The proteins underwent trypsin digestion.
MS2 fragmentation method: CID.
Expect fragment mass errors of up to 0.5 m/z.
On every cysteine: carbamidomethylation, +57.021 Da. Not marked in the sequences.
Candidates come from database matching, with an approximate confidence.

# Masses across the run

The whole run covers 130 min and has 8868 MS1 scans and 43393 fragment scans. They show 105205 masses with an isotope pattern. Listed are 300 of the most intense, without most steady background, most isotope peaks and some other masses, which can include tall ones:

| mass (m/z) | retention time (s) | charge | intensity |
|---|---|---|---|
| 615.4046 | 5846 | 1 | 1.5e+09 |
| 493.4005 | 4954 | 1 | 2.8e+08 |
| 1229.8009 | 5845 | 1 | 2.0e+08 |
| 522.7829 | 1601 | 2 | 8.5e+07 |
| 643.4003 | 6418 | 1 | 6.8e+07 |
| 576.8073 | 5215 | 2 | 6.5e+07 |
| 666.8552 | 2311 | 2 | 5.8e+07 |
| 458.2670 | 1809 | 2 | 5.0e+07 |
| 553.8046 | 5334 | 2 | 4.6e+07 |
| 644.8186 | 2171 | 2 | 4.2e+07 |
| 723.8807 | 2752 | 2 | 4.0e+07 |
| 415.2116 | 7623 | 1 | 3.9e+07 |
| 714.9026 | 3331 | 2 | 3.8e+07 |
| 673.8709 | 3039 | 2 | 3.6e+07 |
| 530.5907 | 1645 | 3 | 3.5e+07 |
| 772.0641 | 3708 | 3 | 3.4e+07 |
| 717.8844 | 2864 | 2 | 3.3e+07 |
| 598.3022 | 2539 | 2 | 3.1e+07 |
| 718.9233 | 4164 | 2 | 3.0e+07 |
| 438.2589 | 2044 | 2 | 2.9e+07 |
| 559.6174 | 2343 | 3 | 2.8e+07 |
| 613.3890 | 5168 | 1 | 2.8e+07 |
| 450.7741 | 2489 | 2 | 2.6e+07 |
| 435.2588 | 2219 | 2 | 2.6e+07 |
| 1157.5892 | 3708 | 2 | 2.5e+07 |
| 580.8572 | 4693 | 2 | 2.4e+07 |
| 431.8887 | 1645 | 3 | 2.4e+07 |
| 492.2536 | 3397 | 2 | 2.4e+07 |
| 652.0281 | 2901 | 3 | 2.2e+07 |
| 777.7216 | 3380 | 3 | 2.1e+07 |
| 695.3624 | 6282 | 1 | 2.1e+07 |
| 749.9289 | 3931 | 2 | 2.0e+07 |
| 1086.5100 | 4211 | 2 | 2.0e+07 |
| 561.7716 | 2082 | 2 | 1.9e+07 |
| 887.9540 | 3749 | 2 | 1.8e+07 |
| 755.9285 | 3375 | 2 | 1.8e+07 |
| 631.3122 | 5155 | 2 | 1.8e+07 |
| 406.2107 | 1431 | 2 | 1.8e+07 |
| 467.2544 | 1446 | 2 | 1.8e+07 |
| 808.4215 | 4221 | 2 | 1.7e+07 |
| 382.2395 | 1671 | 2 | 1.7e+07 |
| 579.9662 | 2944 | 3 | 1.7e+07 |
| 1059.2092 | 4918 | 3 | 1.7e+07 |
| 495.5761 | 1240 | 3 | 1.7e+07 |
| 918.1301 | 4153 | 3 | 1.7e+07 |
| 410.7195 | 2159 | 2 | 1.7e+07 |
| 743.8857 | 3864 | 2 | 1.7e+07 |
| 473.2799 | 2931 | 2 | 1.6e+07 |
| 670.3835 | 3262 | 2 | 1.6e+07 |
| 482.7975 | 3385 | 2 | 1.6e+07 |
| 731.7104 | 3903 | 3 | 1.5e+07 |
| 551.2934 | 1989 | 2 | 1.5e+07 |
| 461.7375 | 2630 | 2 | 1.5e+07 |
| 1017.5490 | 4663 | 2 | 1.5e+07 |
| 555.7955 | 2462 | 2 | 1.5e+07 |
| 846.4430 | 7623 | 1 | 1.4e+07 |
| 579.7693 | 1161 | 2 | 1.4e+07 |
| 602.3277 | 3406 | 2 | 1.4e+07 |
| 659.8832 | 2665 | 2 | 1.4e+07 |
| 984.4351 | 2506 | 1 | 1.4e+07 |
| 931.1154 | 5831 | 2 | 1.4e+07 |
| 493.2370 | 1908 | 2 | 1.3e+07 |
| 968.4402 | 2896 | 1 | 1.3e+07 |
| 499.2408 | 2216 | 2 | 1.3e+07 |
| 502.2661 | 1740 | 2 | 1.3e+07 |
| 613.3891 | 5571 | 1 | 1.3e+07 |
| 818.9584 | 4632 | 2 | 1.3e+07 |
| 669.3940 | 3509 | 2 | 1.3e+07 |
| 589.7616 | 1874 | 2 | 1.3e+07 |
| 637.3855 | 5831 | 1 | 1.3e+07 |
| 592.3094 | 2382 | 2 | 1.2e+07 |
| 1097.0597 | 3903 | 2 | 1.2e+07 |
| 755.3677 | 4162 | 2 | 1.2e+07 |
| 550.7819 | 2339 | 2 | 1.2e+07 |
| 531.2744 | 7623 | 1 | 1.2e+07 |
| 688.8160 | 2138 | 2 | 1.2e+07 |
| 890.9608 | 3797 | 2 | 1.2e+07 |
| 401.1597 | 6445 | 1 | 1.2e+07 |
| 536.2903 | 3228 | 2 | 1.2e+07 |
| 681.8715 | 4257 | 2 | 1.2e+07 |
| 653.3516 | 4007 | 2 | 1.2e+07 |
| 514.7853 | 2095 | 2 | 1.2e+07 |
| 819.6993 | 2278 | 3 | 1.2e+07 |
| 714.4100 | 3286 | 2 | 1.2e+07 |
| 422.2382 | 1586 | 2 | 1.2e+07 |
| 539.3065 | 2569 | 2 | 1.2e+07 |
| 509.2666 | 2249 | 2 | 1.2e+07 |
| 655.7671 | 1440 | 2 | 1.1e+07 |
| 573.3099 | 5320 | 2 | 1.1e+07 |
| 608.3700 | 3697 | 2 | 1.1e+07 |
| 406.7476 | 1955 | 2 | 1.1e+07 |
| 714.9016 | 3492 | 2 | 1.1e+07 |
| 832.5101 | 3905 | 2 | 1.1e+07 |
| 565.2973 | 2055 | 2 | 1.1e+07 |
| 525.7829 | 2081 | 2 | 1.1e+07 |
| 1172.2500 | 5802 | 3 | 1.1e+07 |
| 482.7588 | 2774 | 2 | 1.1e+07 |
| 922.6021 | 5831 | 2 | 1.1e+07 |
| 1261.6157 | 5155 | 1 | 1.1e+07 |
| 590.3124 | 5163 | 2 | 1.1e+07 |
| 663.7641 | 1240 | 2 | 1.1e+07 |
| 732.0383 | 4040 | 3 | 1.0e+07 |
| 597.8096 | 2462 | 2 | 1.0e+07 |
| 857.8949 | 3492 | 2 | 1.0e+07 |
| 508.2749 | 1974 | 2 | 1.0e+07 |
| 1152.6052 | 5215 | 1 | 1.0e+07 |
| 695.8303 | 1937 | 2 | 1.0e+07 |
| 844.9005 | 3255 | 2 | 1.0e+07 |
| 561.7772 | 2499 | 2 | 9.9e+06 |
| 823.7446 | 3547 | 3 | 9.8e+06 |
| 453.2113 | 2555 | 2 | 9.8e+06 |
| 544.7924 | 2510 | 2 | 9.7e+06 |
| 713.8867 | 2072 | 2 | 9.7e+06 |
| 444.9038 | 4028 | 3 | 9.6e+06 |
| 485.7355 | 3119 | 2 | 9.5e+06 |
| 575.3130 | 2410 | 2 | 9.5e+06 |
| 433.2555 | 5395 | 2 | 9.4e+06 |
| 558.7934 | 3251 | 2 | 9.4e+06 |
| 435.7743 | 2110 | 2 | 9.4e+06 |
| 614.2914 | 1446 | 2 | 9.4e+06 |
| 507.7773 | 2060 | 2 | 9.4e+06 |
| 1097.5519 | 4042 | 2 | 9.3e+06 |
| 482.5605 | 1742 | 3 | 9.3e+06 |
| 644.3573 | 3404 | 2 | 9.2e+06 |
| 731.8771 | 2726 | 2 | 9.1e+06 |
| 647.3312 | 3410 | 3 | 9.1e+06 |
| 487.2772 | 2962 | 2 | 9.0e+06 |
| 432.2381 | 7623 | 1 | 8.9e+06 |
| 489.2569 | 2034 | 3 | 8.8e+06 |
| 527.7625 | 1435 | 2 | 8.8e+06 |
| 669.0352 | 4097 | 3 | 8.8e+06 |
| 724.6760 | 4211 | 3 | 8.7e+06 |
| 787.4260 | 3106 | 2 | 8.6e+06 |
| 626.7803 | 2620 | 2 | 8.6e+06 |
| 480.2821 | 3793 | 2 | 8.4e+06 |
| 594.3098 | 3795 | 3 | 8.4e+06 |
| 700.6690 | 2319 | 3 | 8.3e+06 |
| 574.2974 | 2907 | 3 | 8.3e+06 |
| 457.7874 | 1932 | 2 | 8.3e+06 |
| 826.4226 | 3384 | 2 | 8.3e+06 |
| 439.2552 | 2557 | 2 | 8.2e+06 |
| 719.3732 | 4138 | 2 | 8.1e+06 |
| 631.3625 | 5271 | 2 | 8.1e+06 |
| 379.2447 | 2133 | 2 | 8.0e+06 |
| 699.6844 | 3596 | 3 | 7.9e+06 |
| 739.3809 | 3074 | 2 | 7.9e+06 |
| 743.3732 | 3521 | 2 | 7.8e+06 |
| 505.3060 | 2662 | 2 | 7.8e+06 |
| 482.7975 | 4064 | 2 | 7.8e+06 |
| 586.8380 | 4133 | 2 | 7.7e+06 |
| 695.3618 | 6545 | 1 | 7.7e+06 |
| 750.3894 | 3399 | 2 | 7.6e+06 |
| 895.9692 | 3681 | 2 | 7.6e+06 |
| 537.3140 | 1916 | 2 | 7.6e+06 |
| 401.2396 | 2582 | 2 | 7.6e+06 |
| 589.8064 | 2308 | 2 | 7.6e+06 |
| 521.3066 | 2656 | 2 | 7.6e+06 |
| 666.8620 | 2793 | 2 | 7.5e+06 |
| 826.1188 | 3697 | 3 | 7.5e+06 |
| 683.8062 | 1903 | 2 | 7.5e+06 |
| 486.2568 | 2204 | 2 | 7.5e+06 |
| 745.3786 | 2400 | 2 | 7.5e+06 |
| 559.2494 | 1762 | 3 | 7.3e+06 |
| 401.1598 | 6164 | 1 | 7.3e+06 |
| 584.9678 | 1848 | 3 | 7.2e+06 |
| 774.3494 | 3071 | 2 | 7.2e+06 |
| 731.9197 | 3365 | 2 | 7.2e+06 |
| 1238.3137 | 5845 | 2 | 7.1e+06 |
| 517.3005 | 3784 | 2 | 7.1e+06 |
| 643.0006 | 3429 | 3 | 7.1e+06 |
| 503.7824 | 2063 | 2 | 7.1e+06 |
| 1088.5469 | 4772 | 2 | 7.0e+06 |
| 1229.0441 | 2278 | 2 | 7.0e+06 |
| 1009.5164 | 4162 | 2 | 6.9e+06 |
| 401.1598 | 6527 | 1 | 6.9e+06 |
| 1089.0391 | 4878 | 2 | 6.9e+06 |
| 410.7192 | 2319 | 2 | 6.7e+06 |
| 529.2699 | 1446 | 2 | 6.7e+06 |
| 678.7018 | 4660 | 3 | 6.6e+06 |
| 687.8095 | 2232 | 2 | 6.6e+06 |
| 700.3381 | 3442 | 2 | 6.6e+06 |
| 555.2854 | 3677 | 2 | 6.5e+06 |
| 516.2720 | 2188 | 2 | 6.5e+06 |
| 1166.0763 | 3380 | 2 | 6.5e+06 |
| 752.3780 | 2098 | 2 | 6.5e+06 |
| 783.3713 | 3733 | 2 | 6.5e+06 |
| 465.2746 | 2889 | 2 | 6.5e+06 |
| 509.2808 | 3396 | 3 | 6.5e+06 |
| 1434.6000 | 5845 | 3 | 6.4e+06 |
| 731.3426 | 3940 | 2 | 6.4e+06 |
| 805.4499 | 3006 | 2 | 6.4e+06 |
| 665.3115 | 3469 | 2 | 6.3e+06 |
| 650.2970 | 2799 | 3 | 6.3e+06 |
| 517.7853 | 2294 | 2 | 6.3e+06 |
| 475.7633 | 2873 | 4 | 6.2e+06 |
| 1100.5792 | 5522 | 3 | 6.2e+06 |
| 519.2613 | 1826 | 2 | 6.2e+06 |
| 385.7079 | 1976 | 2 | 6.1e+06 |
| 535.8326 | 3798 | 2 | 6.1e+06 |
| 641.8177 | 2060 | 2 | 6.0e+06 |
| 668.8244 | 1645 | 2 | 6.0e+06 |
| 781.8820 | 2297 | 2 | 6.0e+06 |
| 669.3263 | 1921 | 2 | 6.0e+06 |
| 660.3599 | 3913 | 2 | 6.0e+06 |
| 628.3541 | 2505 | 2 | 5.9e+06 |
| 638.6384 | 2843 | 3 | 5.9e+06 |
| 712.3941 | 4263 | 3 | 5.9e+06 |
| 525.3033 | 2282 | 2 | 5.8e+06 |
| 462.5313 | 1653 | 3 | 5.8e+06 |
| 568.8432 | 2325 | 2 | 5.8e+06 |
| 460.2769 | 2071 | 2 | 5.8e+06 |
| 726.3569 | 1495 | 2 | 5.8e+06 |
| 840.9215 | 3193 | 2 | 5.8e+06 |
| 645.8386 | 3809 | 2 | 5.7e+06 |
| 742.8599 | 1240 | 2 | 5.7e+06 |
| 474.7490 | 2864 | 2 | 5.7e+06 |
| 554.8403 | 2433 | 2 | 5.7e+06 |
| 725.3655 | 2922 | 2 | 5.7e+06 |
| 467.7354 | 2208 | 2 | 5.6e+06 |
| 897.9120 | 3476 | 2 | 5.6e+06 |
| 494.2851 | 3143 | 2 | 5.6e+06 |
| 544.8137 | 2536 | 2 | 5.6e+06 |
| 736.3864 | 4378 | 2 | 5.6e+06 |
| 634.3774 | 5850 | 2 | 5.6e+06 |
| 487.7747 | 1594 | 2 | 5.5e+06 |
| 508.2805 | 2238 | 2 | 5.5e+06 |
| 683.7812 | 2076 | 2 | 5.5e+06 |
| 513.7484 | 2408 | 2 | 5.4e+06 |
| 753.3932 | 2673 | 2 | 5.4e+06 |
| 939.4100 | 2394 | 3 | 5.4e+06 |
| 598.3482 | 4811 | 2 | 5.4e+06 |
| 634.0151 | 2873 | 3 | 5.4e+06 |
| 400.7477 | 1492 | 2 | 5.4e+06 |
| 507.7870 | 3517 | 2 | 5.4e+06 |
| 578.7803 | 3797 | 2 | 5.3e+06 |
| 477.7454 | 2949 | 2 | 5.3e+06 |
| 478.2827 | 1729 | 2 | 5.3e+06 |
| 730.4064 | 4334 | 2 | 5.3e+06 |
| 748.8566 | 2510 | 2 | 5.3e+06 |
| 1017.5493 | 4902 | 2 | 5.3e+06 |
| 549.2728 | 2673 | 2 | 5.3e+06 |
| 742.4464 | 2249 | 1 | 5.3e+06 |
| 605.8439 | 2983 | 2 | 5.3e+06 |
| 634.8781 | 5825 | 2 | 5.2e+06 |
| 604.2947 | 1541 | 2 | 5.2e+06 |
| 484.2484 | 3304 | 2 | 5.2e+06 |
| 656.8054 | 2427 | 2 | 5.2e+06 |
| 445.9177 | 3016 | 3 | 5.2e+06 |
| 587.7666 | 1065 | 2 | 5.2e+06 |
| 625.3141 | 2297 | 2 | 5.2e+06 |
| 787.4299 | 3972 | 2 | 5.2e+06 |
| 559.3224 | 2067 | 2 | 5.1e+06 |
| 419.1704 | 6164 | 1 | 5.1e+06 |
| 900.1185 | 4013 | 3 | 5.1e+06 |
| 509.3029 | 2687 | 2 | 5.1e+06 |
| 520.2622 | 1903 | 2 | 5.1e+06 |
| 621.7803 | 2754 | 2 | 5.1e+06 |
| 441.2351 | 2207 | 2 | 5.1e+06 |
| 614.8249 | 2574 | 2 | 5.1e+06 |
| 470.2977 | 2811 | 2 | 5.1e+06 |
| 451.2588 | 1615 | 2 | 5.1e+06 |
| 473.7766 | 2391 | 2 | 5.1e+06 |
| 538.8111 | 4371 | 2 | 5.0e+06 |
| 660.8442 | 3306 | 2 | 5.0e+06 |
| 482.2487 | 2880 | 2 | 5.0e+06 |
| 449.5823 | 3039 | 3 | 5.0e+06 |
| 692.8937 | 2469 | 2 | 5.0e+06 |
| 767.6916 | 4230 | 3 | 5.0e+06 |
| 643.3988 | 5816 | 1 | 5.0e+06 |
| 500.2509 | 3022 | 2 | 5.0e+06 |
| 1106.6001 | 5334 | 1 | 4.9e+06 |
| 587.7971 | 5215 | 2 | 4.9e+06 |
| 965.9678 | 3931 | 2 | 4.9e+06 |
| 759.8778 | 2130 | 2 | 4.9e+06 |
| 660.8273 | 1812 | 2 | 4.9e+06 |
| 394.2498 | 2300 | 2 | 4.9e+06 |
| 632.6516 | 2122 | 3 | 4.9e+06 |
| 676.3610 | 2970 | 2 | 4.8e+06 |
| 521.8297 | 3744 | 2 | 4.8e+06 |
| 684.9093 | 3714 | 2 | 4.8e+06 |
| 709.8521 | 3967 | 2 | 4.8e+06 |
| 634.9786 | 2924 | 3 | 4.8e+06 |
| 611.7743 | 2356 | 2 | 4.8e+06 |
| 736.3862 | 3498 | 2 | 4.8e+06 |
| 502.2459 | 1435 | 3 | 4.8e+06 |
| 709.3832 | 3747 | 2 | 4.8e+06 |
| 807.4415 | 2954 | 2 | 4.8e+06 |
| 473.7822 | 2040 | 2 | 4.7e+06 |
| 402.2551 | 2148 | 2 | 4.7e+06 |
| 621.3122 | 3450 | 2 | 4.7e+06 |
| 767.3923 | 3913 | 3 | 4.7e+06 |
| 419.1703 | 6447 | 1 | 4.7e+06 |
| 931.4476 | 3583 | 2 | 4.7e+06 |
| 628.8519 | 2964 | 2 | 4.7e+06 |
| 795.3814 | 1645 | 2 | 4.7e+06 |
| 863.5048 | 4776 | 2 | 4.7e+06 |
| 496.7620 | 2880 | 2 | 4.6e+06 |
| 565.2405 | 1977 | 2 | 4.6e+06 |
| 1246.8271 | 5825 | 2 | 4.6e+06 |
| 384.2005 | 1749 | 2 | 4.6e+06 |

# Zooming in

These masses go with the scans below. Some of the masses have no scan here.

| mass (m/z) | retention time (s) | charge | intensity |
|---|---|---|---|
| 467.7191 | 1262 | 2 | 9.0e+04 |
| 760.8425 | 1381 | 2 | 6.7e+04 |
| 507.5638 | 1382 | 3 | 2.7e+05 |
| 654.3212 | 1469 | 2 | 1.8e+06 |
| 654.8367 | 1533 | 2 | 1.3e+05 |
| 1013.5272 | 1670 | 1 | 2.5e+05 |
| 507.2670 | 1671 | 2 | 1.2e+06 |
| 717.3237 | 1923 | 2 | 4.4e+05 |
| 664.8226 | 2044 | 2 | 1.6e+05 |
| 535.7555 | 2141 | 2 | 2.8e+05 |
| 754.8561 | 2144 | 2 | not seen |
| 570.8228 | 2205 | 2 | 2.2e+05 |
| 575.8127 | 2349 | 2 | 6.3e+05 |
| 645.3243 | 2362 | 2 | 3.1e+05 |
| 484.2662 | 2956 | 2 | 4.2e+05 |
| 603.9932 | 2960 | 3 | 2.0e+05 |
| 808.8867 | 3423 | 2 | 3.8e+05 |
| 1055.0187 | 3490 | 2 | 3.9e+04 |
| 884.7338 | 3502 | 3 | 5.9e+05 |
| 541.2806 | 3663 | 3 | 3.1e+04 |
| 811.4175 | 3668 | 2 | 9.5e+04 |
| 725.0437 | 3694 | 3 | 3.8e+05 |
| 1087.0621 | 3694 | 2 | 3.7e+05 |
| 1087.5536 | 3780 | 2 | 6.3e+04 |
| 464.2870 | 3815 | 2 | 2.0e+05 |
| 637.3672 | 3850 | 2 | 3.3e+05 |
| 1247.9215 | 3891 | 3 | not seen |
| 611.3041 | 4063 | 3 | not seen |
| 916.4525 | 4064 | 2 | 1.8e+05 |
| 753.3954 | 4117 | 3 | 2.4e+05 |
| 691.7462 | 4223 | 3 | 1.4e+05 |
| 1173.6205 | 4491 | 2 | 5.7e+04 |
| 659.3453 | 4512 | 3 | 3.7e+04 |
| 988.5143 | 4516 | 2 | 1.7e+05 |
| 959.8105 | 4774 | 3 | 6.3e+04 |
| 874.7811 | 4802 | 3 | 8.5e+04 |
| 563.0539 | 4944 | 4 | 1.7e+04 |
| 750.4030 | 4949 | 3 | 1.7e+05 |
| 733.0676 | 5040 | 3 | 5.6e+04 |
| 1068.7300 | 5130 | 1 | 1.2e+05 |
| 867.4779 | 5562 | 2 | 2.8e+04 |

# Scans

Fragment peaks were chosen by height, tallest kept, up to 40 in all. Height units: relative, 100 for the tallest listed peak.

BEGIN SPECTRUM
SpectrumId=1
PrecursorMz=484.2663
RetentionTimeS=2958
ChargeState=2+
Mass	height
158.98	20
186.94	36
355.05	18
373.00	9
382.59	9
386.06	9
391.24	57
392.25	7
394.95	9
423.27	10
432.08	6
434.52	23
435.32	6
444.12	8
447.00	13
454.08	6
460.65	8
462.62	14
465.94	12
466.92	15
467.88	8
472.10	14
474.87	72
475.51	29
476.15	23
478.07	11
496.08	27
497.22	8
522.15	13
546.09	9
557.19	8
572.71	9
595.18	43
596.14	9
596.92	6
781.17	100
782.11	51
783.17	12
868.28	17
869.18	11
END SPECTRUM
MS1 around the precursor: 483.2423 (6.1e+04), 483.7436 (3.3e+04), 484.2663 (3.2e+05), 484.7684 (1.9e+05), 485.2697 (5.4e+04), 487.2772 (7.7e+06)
Assigned peaks:
ion	m/z
y3	394.95
y4	496.08
y5	595.18
y6	781.17
y6^2	391.24
y7	868.28
y7^2	434.52
b2	186.94
b3	373.00
b4	472.10
y4-H2O	478.07
b3-H2O	355.05
b4-H2O	454.08
a4	444.12
prec-H2O^2	474.87
y4 13C	497.22
y5 13C	596.14
y6 13C	782.11
y7 13C	869.18
Peptide call: VSWVTTFK (85%); else none of these (15%)

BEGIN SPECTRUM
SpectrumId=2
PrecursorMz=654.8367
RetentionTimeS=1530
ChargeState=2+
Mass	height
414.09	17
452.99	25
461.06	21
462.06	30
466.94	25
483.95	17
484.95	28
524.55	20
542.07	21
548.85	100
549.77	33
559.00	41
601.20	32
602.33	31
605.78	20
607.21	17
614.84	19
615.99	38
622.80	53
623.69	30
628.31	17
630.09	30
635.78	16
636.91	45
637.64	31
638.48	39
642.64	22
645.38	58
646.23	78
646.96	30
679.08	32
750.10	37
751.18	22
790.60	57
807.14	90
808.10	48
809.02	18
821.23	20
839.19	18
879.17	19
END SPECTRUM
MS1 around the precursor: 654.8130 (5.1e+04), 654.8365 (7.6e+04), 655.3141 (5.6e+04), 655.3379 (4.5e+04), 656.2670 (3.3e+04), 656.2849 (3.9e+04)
Assigned peaks:
ion	m/z
y4	461.06
y6	679.08
y7	750.10
y8	821.23
y10^2	548.85
b5	559.00
b6	630.09
b5-NH3	542.07
prec-H2O^2	645.38
y7 13C	751.18
Peptide call: LVM[Oxidation]QAAAM[Oxidation]SNLK (90%)

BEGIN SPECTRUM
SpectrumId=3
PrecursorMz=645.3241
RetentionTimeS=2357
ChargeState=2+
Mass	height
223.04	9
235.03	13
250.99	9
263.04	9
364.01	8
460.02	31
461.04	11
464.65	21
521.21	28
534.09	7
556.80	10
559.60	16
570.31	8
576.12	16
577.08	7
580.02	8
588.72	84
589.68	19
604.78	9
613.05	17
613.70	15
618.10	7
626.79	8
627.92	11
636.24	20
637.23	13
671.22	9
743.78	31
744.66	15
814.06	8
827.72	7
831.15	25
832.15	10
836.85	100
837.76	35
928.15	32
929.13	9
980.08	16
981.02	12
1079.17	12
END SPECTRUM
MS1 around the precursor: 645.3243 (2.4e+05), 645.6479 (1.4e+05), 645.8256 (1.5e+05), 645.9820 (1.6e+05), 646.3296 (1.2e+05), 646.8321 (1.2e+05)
Assigned peaks:
ion	m/z
y4	534.09
y10^2	588.72
y10-H2O^2	580.02
prec-H2O^2	636.24
Peptide call: IPVSDEDIM[Oxidation]VR (90%)

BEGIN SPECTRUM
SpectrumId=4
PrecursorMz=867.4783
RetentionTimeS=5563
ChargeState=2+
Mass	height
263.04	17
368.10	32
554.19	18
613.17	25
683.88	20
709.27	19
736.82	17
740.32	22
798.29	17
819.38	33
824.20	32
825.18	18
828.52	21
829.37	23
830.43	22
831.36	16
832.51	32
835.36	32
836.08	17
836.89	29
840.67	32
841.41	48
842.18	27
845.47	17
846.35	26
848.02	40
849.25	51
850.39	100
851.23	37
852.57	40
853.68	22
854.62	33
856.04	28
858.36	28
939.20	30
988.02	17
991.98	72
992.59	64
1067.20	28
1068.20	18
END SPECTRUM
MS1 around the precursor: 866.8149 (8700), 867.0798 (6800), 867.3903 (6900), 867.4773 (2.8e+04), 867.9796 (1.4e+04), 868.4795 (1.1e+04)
Assigned peaks:
ion	m/z
y7	709.27
y8	824.20
y9	939.20
y10	1067.20
y13^2	683.88
y14^2	740.32
b3	368.10
b5	554.19
prec-H2O^2	858.36
y8 13C	825.18
y10 13C	1068.20
Peptide call: [Formyl]-LILADIQDDLGHALAK (35%); else none of these (65%)

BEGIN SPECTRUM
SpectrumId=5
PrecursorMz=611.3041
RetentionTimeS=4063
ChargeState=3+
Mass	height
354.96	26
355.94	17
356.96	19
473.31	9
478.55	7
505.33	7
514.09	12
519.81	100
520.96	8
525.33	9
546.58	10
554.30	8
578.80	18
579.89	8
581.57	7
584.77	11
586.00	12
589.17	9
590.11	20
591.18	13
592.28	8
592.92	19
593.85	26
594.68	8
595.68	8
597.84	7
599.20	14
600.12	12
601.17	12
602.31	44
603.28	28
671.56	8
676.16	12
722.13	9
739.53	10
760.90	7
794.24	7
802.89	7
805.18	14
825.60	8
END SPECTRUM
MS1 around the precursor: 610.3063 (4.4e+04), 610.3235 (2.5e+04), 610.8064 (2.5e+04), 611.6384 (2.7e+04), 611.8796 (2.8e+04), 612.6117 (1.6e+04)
Assigned peaks:
ion	m/z
y5	676.16
y6	805.18
b9^2	478.55
b10^2	514.09
b11^2	578.80
b12^2	671.56
b13^2	722.13
y14-H2O^2	794.24
Peptide call: ILEEDLADGAEWTLEK (90%)

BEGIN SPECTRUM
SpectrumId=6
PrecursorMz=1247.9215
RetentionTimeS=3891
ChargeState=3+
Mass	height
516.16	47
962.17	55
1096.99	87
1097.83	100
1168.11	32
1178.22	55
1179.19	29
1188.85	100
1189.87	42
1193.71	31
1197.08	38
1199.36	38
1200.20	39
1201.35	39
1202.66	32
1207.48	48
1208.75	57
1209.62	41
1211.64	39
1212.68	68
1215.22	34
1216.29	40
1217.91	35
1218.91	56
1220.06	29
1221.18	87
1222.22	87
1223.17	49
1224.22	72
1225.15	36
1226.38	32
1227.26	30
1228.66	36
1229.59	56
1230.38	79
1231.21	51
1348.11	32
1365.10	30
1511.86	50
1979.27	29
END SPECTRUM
Assigned peaks:
ion	m/z
y23^2	1188.85
b21^2	1197.08
b28^2	1511.86
Peptide call: TTIQEFNDESAEPLADKM[Oxidation]ENLAVSEGGEPSFAGLK selected as M+1 (55%); else VLGSEHCIGCVTYGFASASLRSGQNQEEIDSEIK (5%); else none of these (40%)
More than one sequence is compatible with the scan.

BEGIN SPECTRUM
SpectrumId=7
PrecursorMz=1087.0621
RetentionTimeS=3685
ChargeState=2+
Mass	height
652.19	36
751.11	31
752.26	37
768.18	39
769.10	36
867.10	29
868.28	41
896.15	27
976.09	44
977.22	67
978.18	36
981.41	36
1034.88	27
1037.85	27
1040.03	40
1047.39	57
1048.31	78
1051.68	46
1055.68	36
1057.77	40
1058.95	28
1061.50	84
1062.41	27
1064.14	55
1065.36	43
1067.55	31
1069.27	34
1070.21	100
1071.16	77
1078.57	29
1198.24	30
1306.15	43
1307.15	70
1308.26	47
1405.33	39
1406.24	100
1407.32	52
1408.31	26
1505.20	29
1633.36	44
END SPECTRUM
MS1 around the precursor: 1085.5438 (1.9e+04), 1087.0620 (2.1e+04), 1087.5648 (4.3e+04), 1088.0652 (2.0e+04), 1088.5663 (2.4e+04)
Assigned peaks:
ion	m/z
y8	976.09
y11	1306.15
y12	1405.33
b8	768.18
b9	867.10
b8-NH3	751.11
b10 or y18^2	981.41
prec-NH3^2	1078.57
Peptide call: LVNDVGAVVNTDPEVNNYLK (90%)

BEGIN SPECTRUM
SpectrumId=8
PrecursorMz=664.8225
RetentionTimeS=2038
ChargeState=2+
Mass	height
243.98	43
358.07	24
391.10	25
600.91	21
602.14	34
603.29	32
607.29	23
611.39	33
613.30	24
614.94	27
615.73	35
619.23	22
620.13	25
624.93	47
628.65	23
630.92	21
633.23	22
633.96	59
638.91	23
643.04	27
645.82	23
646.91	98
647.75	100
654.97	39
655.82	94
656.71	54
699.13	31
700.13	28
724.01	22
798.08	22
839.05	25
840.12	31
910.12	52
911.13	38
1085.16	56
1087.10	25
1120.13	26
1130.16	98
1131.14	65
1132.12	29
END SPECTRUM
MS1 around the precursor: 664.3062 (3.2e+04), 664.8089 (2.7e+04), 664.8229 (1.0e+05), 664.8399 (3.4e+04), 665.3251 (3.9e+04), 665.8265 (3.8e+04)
Assigned peaks:
ion	m/z
y2	243.98
y6	724.01
y7	839.05
y8	910.12
y10	1130.16
y11^2	614.94
b10	1085.16
a4	391.10
prec-H2O^2	655.82
y8 13C	911.13
y10 13C	1131.14
Peptide call: VVGYADTYTDPK (99%)

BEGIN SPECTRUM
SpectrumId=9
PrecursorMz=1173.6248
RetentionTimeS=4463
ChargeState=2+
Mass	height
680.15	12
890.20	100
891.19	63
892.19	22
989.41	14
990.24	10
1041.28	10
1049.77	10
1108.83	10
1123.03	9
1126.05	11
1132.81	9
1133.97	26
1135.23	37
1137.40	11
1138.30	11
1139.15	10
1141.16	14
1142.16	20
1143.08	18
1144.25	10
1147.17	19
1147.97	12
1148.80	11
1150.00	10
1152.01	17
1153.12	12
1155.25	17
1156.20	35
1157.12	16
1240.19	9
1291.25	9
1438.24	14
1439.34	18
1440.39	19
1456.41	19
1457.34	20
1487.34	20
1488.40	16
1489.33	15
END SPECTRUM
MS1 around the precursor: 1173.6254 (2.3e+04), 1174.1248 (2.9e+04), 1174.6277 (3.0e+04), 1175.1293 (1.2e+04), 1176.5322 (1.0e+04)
Assigned peaks:
ion	m/z
y6	680.15
y8	890.20
y9	989.41
y12	1291.25
y14	1487.34
b14	1456.41
y8 13C	891.19
y9 13C	990.24
b14 13C	1457.34
y14 13C	1488.40
Peptide call: ALVNM[Oxidation]ISNPVNSTVPIASEVFK (70%); else none of these (30%)

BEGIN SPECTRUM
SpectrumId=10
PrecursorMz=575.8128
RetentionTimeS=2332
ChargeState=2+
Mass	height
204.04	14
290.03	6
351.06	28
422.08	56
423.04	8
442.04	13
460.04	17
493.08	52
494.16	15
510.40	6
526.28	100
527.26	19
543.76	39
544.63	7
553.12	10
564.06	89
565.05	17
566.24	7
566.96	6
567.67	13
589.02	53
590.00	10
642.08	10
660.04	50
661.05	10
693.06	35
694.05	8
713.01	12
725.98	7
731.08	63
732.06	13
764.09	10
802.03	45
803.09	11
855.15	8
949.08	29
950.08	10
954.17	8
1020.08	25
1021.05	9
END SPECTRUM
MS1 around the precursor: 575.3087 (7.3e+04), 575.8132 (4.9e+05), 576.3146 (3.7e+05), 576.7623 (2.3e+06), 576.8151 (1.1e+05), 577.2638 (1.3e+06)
Assigned peaks:
ion	m/z
y2	204.04
y5^2	290.03
y9^2	526.28
prec-H2O^2	566.96
Peptide call: VPVEM[Oxidation]IYVGK (90%)

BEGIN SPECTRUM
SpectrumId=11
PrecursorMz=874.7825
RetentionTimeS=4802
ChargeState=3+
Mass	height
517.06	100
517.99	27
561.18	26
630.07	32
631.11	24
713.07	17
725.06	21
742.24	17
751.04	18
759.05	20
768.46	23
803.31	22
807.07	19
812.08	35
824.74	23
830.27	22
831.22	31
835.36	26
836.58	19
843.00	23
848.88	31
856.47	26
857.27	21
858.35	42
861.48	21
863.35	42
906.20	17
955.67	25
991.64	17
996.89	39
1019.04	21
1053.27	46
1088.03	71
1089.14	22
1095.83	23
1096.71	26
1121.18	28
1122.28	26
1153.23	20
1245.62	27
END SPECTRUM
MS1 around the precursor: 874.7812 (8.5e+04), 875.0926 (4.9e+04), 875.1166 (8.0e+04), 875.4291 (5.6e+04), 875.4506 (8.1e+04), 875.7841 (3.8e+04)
Assigned peaks:
ion	m/z
y16^2	812.08
b17^2	906.20
b18^2	955.67
b21^2	1088.03
y22-H2O^2	1153.23
Peptide call: DAINPTLM[Oxidation]QTLEGTPVLVHAGPFAN (65%); else none of these (35%)

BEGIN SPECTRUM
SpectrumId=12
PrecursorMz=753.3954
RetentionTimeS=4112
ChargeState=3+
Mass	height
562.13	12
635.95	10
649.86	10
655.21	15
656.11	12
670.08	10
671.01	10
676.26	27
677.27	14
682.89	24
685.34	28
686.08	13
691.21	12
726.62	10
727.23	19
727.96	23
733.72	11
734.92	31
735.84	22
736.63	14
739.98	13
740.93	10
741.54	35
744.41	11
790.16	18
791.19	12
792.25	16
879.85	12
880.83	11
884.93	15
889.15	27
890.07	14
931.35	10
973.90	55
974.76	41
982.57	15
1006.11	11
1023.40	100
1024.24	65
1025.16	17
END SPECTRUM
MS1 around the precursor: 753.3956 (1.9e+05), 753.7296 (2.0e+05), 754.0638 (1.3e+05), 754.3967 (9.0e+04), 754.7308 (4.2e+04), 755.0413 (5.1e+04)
Assigned peaks:
ion	m/z
y5	562.13
y16^2	879.85
y18^2	973.90
y19^2	1023.40
b13^2	685.34
b14^2	734.92
b19^2	1006.11
b12^2 or y18^3	649.86
Peptide call: LVVSTSCSLLHTAVDLANETK (99%)

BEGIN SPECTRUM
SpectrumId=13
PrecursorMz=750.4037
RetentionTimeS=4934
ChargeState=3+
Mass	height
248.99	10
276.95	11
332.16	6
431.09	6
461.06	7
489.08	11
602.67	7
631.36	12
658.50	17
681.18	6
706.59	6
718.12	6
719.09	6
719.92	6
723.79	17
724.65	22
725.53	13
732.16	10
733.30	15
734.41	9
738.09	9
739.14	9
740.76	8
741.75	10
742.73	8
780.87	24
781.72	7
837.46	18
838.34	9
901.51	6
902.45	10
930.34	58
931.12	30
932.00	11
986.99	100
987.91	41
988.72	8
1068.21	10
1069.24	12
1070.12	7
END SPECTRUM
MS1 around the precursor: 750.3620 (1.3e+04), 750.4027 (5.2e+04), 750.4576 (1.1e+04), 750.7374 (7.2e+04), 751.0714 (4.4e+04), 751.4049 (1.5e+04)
Assigned peaks:
ion	m/z
y3	332.16
y11^2	602.67
y14^2	724.65
y15^2	780.87
y16^2	837.46
y17^2	902.45
y18^2	930.34
y19^2	986.99
y19^3	658.50
b2	276.95
Peptide call: YLIGEILSVGSEVEEVEAGKK (99%)

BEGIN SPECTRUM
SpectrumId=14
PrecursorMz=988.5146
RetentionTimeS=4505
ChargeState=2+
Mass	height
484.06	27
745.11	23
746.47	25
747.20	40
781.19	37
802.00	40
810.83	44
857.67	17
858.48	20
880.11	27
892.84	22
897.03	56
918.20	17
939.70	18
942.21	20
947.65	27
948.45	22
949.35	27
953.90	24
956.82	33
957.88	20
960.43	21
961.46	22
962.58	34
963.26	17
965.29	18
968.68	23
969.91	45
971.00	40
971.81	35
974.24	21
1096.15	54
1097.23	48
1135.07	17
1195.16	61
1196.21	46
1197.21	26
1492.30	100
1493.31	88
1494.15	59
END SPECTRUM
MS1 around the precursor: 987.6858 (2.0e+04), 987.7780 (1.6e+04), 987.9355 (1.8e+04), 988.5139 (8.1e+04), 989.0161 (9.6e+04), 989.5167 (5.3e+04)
Assigned peaks:
ion	m/z
y9	1096.15
y10	1195.16
y13	1492.30
y13^2	747.20
y14^2	810.83
b4	484.06
b7	781.19
b8	880.11
y8-H2O	963.26
y10 13C	1196.21
y13 13C	1493.31
Peptide call: EIIQPTVVDPASFM[Oxidation]VWK (90%)

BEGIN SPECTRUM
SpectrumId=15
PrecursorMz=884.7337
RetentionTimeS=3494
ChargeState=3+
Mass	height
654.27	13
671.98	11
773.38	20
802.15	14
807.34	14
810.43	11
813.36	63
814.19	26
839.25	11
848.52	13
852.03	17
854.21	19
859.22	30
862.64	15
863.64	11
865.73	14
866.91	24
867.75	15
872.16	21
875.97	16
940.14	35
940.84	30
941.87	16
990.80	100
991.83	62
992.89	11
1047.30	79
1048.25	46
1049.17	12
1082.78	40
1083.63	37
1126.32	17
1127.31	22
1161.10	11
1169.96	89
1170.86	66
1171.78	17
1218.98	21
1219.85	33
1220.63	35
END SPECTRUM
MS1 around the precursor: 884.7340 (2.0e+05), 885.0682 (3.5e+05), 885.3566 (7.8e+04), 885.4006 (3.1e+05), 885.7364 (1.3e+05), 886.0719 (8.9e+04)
Assigned peaks:
ion	m/z
y16^2	940.14
y17^2	990.80
y18^2	1047.30
y19^2	1082.78
y21^2	1169.96
y22^2	1219.85
y22^3	813.36
b8	773.38
Peptide call: TLVSSAITNQETCLDGFSHDDADR (90%)

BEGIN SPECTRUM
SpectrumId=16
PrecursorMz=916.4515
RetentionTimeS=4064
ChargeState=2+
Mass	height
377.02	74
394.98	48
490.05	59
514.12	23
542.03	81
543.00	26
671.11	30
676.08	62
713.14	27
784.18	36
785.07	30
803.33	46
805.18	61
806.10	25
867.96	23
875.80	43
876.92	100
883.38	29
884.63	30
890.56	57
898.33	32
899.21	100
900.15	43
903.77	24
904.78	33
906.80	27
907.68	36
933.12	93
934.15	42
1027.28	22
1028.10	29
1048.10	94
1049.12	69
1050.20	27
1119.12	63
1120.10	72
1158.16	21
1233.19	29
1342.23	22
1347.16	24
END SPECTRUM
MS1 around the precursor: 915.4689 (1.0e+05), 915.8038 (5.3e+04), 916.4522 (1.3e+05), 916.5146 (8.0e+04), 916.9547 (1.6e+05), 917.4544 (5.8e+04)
Assigned peaks:
ion	m/z
y4	490.05
y5	676.08
y6	805.18
y8	933.12
y9	1048.10
y10	1119.12
y12	1347.16
y14^2	803.33
b6	713.14
b7	784.18
b8	899.21
b10	1027.28
b12	1342.23
y6 13C	806.10
b8 13C	900.15
y8 13C	934.15
y9 13C	1049.12
Peptide call: ILEEDLADGAEWTLEK (99%)

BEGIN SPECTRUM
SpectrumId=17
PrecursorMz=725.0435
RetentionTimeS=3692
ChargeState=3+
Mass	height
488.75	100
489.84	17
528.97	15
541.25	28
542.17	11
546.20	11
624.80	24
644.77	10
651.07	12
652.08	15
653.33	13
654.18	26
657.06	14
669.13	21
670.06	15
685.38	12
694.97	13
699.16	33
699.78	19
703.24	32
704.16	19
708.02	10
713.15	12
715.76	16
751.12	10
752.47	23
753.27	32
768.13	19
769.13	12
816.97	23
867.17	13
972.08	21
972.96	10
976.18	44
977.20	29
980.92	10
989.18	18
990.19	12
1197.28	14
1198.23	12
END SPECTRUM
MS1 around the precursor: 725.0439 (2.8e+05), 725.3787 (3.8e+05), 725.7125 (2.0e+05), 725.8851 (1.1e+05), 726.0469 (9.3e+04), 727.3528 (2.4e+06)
Same neutral mass as scan 7, at another charge and at about the same time. Shared peaks include that scan's b8, b9 and y8.
Assigned peaks:
ion	m/z
y5	651.07
y8	976.18
y8^2	488.75
y9^2	546.20
y12^2	703.24
y15^2	816.97
y18^2	980.92
b7	669.13
b8	768.13
b9	867.17
b12	1197.28
b7-NH3	652.08
b8-NH3	751.12
b8 13C	769.13
y8 13C	977.20
b12 13C	1198.23
Peptide call: LVNDVGAVVNTDPEVNNYLK (90%)

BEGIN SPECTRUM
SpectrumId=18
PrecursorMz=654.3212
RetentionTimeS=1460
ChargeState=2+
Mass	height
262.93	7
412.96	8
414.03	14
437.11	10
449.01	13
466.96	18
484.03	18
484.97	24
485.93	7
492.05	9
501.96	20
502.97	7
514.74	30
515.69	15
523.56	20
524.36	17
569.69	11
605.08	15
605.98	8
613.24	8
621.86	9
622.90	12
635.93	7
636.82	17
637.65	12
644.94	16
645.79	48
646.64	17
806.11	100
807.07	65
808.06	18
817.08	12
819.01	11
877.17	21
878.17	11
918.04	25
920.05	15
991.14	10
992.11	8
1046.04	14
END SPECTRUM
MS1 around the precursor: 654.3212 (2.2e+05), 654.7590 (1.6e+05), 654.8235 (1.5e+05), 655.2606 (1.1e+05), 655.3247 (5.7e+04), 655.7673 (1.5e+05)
Assigned peaks:
ion	m/z
y3	437.11
y7	806.11
y8	877.17
y9	991.14
b6	501.96
y5-NH3	605.08
b5-H2O	412.96
b5-NH3	414.03
b6-H2O	484.03
b6-NH3	484.97
prec-H2O^2	644.94
b6-NH3 13C	485.93
b6 13C	502.97
y7 13C	807.07
y8 13C	878.17
y9 13C	992.11
Peptide call: TGSANAPSNAYVR (90%)

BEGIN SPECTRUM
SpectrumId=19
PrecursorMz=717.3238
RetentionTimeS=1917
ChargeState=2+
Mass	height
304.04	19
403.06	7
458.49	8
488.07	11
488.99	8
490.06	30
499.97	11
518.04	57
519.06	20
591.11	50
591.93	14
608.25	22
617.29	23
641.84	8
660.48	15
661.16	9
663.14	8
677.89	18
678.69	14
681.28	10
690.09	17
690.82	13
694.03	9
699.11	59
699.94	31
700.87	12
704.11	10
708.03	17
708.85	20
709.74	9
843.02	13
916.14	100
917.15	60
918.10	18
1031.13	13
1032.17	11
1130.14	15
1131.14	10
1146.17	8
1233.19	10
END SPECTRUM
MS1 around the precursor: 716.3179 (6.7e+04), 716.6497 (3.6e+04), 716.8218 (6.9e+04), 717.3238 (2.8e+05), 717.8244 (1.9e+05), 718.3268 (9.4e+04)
Assigned peaks:
ion	m/z
y2	304.04
y4	490.06
y5	591.11
y6	704.11
y8	916.14
y8^2	458.49
y9	1031.13
y10	1146.17
y11	1233.19
y11^2	617.29
y12^2	660.48
b4	403.06
b5	518.04
b8	843.02
b11	1130.14
y11-H2O^2	608.25
b5-H2O	499.97
prec-H2O^2	708.03
b5 13C	519.06
y5 13C	591.93
y8 13C	917.15
b11 13C	1131.14
Peptide call: LSSDDPDLTADER (99%)

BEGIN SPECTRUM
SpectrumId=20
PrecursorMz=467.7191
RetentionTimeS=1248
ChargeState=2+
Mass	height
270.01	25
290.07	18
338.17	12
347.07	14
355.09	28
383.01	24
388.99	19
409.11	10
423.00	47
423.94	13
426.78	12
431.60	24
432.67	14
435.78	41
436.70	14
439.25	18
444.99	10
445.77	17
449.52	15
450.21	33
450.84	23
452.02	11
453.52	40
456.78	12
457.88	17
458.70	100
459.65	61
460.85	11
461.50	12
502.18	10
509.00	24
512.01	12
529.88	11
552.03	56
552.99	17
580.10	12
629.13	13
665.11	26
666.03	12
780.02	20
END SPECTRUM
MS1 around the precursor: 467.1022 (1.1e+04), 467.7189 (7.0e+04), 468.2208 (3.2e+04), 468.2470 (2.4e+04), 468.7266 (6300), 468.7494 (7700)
Assigned peaks:
ion	m/z
y3	423.00
y4	552.03
y5	665.11
y7^2	439.25
b3	270.01
b4	383.01
b5	512.01
prec-H2O^2	458.70
y3 13C	423.94
y4 13C	552.99
y5 13C	666.03
Peptide call: GPDLETM[Oxidation]R (99%)

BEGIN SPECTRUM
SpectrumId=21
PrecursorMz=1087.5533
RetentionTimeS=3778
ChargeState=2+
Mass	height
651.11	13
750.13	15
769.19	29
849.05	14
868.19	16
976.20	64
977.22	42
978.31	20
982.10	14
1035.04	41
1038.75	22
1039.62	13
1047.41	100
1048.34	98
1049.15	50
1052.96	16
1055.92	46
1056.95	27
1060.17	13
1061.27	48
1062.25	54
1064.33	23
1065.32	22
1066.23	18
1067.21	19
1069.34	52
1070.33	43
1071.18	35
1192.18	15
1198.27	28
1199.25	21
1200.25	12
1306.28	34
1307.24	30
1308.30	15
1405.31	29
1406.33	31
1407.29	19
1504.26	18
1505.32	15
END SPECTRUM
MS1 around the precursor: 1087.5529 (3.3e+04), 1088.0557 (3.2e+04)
Assigned peaks:
ion	m/z
y5	651.11
y6	750.13
y8	976.20
y10	1192.18
y11	1306.28
y12	1405.31
b8	769.19
b9	868.19
b10	982.10
b12	1198.27
b14-H2O	1406.33
y8 13C	977.22
b12 13C	1199.25
y11 13C	1307.24
b14-H2O 13C	1407.29
Peptide call: LVN[Deamidated]DVGAVVNTDPEVNNYLK (50%); else none of these (50%)

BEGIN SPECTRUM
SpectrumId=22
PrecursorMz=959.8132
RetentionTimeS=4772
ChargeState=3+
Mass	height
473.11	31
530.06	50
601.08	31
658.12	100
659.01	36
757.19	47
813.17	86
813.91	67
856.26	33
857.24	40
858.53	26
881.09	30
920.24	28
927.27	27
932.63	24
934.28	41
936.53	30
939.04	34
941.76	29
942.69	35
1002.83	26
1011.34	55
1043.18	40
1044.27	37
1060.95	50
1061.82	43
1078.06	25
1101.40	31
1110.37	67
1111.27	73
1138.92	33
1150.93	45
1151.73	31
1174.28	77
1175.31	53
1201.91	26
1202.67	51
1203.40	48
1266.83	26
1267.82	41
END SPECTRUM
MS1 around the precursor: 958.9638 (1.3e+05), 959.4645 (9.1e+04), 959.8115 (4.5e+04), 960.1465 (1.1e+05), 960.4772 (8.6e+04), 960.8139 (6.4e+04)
Assigned peaks:
ion	m/z
y5	473.11
y6	530.06
y7	601.08
y8	658.12
y9	757.19
y10	856.26
y19^2	927.27
y22^2	1101.40
y25^2	1201.91
b20^2	1011.34
b21^2	1060.95
b22^2	1110.37
b23^2	1138.92
b24^2	1174.28
b25^2	1203.40
b27^2	1266.83
b20-NH3^2 or b20-H2O^2	1002.83
y8 13C	659.01
Peptide call: SNSSVGGSAYNVVDHVYDAVVVGAGGAGLR (90%)

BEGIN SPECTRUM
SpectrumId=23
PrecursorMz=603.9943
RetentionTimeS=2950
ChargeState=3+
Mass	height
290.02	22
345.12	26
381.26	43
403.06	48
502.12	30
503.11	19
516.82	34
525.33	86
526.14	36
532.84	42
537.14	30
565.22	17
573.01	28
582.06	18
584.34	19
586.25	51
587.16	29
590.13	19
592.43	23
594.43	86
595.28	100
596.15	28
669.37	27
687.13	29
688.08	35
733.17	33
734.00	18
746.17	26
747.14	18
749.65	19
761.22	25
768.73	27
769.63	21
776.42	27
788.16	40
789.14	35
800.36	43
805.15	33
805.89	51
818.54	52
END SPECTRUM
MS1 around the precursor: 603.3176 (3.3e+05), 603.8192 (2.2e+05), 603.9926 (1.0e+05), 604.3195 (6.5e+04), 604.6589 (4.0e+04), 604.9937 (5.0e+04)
Assigned peaks:
ion	m/z
y3	345.12
y5	586.25
y6	746.17
y10^2	573.01
y14^2	805.89
b10^2	532.84
b12^2	669.37
b15^2	818.54
Peptide call: SIPRPDVAEVCIQAVR (99%)

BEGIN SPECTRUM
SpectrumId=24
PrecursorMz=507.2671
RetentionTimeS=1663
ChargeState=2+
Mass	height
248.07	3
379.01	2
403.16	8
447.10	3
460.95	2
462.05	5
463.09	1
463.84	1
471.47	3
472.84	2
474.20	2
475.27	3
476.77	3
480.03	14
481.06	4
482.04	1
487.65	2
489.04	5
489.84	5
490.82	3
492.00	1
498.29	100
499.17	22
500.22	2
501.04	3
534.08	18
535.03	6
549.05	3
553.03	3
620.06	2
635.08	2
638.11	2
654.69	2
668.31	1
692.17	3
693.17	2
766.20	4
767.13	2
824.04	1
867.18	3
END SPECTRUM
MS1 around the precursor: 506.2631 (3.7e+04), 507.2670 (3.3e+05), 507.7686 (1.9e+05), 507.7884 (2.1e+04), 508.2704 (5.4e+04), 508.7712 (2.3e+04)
Assigned peaks:
ion	m/z
y2	248.07
y4	447.10
y5	534.08
y7	692.17
y8^2	403.16
b5	480.03
b7	638.11
b8	766.20
b9	867.18
b5-H2O	462.05
b6-H2O	549.05
b7-H2O	620.06
prec-H2O^2	498.29
b5 13C	481.06
y5 13C	535.03
b8 13C	767.13
Peptide call: [Gln->pyro-Glu]-QPLGTSAQTK (99%)

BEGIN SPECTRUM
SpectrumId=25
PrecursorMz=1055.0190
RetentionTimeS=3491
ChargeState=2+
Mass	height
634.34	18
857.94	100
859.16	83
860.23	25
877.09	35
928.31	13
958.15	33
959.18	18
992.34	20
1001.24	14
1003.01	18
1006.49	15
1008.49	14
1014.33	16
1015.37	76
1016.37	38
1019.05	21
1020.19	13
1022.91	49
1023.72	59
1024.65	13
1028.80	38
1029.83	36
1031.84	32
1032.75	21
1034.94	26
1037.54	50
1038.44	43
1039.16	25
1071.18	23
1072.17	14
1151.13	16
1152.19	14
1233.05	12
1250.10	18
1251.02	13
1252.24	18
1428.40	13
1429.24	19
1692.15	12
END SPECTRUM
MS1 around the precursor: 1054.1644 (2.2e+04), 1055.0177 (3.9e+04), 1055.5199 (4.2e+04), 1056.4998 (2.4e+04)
Assigned peaks:
ion	m/z
y9	958.15
y10	1071.18
b10	1151.13
b11	1250.10
y9 13C	959.18
y10 13C	1072.17
b10 13C	1152.19
b11 13C	1251.02
Peptide call: GM[Oxidation]IVDDEYVIVGSANINQR (60%); else none of these (40%)

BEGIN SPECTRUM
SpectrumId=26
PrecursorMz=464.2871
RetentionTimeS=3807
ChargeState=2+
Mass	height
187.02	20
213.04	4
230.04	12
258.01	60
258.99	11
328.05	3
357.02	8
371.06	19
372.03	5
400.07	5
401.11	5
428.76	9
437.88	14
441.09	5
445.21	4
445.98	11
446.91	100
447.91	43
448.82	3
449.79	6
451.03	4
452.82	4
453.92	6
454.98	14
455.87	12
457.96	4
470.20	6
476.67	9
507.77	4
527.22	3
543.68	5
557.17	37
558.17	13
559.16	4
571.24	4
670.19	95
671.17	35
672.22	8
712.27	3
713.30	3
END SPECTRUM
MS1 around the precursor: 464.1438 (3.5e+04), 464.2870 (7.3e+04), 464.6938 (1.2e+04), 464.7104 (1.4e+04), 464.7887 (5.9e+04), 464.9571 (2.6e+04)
Assigned peaks:
ion	m/z
y3	357.02
y4	470.20
y5	557.17
y6	670.19
y7^2	428.76
b2	258.01
b3	371.06
b4	457.96
b5	571.24
a2	230.04
prec-H2O^2	454.98
b3 13C	372.03
y5 13C	558.17
y6 13C	671.17
Peptide call: AWLSLPIK (98%)

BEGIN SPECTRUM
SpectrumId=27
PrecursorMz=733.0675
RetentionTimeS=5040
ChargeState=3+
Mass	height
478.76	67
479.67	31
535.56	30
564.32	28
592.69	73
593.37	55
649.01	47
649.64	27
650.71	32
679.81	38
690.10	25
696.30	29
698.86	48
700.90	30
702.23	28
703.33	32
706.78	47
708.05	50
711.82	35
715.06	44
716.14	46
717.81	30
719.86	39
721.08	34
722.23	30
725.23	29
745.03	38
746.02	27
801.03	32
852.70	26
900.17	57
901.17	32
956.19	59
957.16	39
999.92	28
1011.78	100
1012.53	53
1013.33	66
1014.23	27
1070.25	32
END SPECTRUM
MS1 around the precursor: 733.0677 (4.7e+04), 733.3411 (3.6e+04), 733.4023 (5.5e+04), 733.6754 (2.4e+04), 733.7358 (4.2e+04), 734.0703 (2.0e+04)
Assigned peaks:
ion	m/z
y7	745.03
y9	956.19
y10	1070.25
y12^2	592.69
y13^2	649.01
y14^2	698.86
y20^2	999.92
b9	900.17
b10	1013.33
b11^2	535.56
y15-H2O^2	725.23
a7	702.23
b12^2 or y11^2	564.32
y14-NH3^2 or y14-H2O^2	690.10
b9 13C	901.17
y9 13C	957.16
b10 13C	1014.23
Peptide call: VVAAYLLAVLGGNPNPSADDLK (90%)

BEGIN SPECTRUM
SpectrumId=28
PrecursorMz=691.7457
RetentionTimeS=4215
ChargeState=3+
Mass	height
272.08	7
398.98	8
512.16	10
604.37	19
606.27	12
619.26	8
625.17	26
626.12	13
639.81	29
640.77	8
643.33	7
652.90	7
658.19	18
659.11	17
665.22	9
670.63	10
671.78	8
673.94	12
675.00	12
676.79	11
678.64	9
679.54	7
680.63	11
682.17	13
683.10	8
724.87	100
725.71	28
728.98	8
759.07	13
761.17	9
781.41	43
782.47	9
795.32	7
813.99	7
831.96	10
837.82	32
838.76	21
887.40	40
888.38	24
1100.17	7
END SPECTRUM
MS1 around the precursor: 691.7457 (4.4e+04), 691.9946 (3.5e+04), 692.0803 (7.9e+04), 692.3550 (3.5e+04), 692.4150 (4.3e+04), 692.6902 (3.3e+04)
Assigned peaks: nothing assigned
Peptide call: no peptide assigned

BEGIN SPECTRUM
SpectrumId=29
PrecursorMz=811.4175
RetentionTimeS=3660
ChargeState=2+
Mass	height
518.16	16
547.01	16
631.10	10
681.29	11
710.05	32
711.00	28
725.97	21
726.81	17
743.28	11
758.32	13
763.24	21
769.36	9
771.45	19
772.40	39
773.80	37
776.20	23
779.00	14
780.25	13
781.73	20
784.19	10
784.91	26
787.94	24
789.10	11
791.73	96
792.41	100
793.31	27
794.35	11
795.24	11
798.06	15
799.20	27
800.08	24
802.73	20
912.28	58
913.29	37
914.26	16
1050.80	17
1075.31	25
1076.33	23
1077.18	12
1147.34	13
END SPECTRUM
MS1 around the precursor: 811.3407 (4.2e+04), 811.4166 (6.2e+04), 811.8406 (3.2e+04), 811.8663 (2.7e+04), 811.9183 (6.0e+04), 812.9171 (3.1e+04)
Assigned peaks:
ion	m/z
y4	518.16
y5	631.10
y8	912.28
y9	1075.31
b6	547.01
b7	710.05
y8 13C	913.29
Peptide call: AM[Oxidation]ADAAYPALILETR (90%)

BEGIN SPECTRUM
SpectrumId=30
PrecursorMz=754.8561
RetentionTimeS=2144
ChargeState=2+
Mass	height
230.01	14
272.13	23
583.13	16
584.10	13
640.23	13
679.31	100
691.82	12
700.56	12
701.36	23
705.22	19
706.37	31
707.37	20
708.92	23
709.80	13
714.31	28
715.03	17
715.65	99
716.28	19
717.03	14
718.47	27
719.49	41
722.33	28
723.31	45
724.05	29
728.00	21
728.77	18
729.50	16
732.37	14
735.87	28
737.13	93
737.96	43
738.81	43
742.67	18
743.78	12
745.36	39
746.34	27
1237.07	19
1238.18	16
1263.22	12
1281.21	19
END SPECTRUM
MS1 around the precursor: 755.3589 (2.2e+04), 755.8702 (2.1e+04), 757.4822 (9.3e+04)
Assigned peaks: nothing assigned
Peptide call: no peptide assigned

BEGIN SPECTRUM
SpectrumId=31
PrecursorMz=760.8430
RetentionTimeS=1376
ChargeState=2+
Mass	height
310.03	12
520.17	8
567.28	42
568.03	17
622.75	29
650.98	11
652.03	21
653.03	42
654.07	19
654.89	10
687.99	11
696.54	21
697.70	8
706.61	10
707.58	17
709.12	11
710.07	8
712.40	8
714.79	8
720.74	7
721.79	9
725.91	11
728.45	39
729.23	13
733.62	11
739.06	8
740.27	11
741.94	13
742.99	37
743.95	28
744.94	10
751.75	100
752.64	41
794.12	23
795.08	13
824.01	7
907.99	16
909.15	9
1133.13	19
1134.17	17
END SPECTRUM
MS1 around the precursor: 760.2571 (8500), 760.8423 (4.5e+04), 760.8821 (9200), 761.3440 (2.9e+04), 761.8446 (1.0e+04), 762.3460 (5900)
Assigned peaks:
ion	m/z
y2	310.03
y4	568.03
y6	794.12
y9^2	567.28
b7	824.01
y10-H2O^2	622.75
b6-H2O	709.12
prec-H2O^2	751.75
y6 13C	795.08
Peptide call: EEEPKNPEEEYK (99%)

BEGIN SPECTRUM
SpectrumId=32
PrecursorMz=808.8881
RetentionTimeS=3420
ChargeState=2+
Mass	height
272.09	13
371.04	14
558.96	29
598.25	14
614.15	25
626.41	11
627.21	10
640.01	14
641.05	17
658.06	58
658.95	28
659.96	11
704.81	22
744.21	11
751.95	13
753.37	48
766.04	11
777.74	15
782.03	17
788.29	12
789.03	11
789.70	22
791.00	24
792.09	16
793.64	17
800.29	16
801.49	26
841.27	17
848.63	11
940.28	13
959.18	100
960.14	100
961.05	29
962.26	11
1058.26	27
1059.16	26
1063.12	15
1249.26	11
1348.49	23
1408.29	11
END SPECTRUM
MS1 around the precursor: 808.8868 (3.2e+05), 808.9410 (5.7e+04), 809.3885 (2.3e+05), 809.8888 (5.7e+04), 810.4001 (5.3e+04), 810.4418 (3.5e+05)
Assigned peaks:
ion	m/z
y9	959.18
y10	1058.26
y14^2	751.95
b5	558.96
b6	658.06
b6-H2O	640.01
b6-NH3	641.05
b6 13C	658.95
Peptide call: NDDDVVPSLDGLTEK (60%); else none of these (40%)

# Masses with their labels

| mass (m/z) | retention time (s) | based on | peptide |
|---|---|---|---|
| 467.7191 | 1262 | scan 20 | GPDLETM[Oxidation]R |
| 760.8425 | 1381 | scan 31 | EEEPKNPEEEYK |
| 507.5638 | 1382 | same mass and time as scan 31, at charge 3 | EEEPKNPEEEYK |
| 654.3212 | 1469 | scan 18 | TGSANAPSNAYVR |
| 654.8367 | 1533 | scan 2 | LVM[Oxidation]QAAAM[Oxidation]SNLK |
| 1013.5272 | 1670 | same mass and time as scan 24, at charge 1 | [Gln->pyro-Glu]-QPLGTSAQTK |
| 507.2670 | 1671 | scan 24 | [Gln->pyro-Glu]-QPLGTSAQTK |
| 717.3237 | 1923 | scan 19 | LSSDDPDLTADER |
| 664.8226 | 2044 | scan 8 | VVGYADTYTDPK |
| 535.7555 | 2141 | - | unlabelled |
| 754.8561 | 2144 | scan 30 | unlabelled |
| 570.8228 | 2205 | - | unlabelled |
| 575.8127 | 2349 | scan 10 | VPVEM[Oxidation]IYVGK |
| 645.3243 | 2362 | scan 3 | IPVSDEDIM[Oxidation]VR |
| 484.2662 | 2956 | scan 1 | VSWVTTFK |
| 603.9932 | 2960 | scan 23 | SIPRPDVAEVCIQAVR |
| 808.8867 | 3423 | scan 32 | NDDDVVPSLDGLTEK (uncertain) |
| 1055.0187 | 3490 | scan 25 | GM[Oxidation]IVDDEYVIVGSANINQR (uncertain) |
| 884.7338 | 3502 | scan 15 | TLVSSAITNQETCLDGFSHDDADR |
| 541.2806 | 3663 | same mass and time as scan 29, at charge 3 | AM[Oxidation]ADAAYPALILETR |
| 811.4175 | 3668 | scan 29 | AM[Oxidation]ADAAYPALILETR |
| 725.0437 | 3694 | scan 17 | LVNDVGAVVNTDPEVNNYLK |
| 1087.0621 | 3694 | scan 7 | LVNDVGAVVNTDPEVNNYLK |
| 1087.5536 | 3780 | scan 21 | LVN[Deamidated]DVGAVVNTDPEVNNYLK (only a guess) |
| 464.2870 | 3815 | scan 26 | AWLSLPIK |
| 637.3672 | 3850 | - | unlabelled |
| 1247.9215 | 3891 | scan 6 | TTIQEFNDESAEPLADKM[Oxidation]ENLAVSEGGEPSFAGLK selected as M+1 (uncertain) |
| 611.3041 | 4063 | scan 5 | ILEEDLADGAEWTLEK |
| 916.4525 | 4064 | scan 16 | ILEEDLADGAEWTLEK |
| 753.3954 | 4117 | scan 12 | LVVSTSCSLLHTAVDLANETK |
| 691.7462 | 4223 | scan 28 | unlabelled |
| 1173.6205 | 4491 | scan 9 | ALVNM[Oxidation]ISNPVNSTVPIASEVFK (uncertain) |
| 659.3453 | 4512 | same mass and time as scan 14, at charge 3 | EIIQPTVVDPASFM[Oxidation]VWK |
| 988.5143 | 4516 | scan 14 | EIIQPTVVDPASFM[Oxidation]VWK |
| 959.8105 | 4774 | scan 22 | SNSSVGGSAYNVVDHVYDAVVVGAGGAGLR |
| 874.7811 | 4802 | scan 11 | DAINPTLM[Oxidation]QTLEGTPVLVHAGPFAN (uncertain) |
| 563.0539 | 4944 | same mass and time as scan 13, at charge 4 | YLIGEILSVGSEVEEVEAGKK |
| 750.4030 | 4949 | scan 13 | YLIGEILSVGSEVEEVEAGKK |
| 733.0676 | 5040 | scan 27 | VVAAYLLAVLGGNPNPSADDLK |
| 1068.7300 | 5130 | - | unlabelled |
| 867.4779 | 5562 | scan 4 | [Formyl]-LILADIQDDLGHALAK (only a guess) |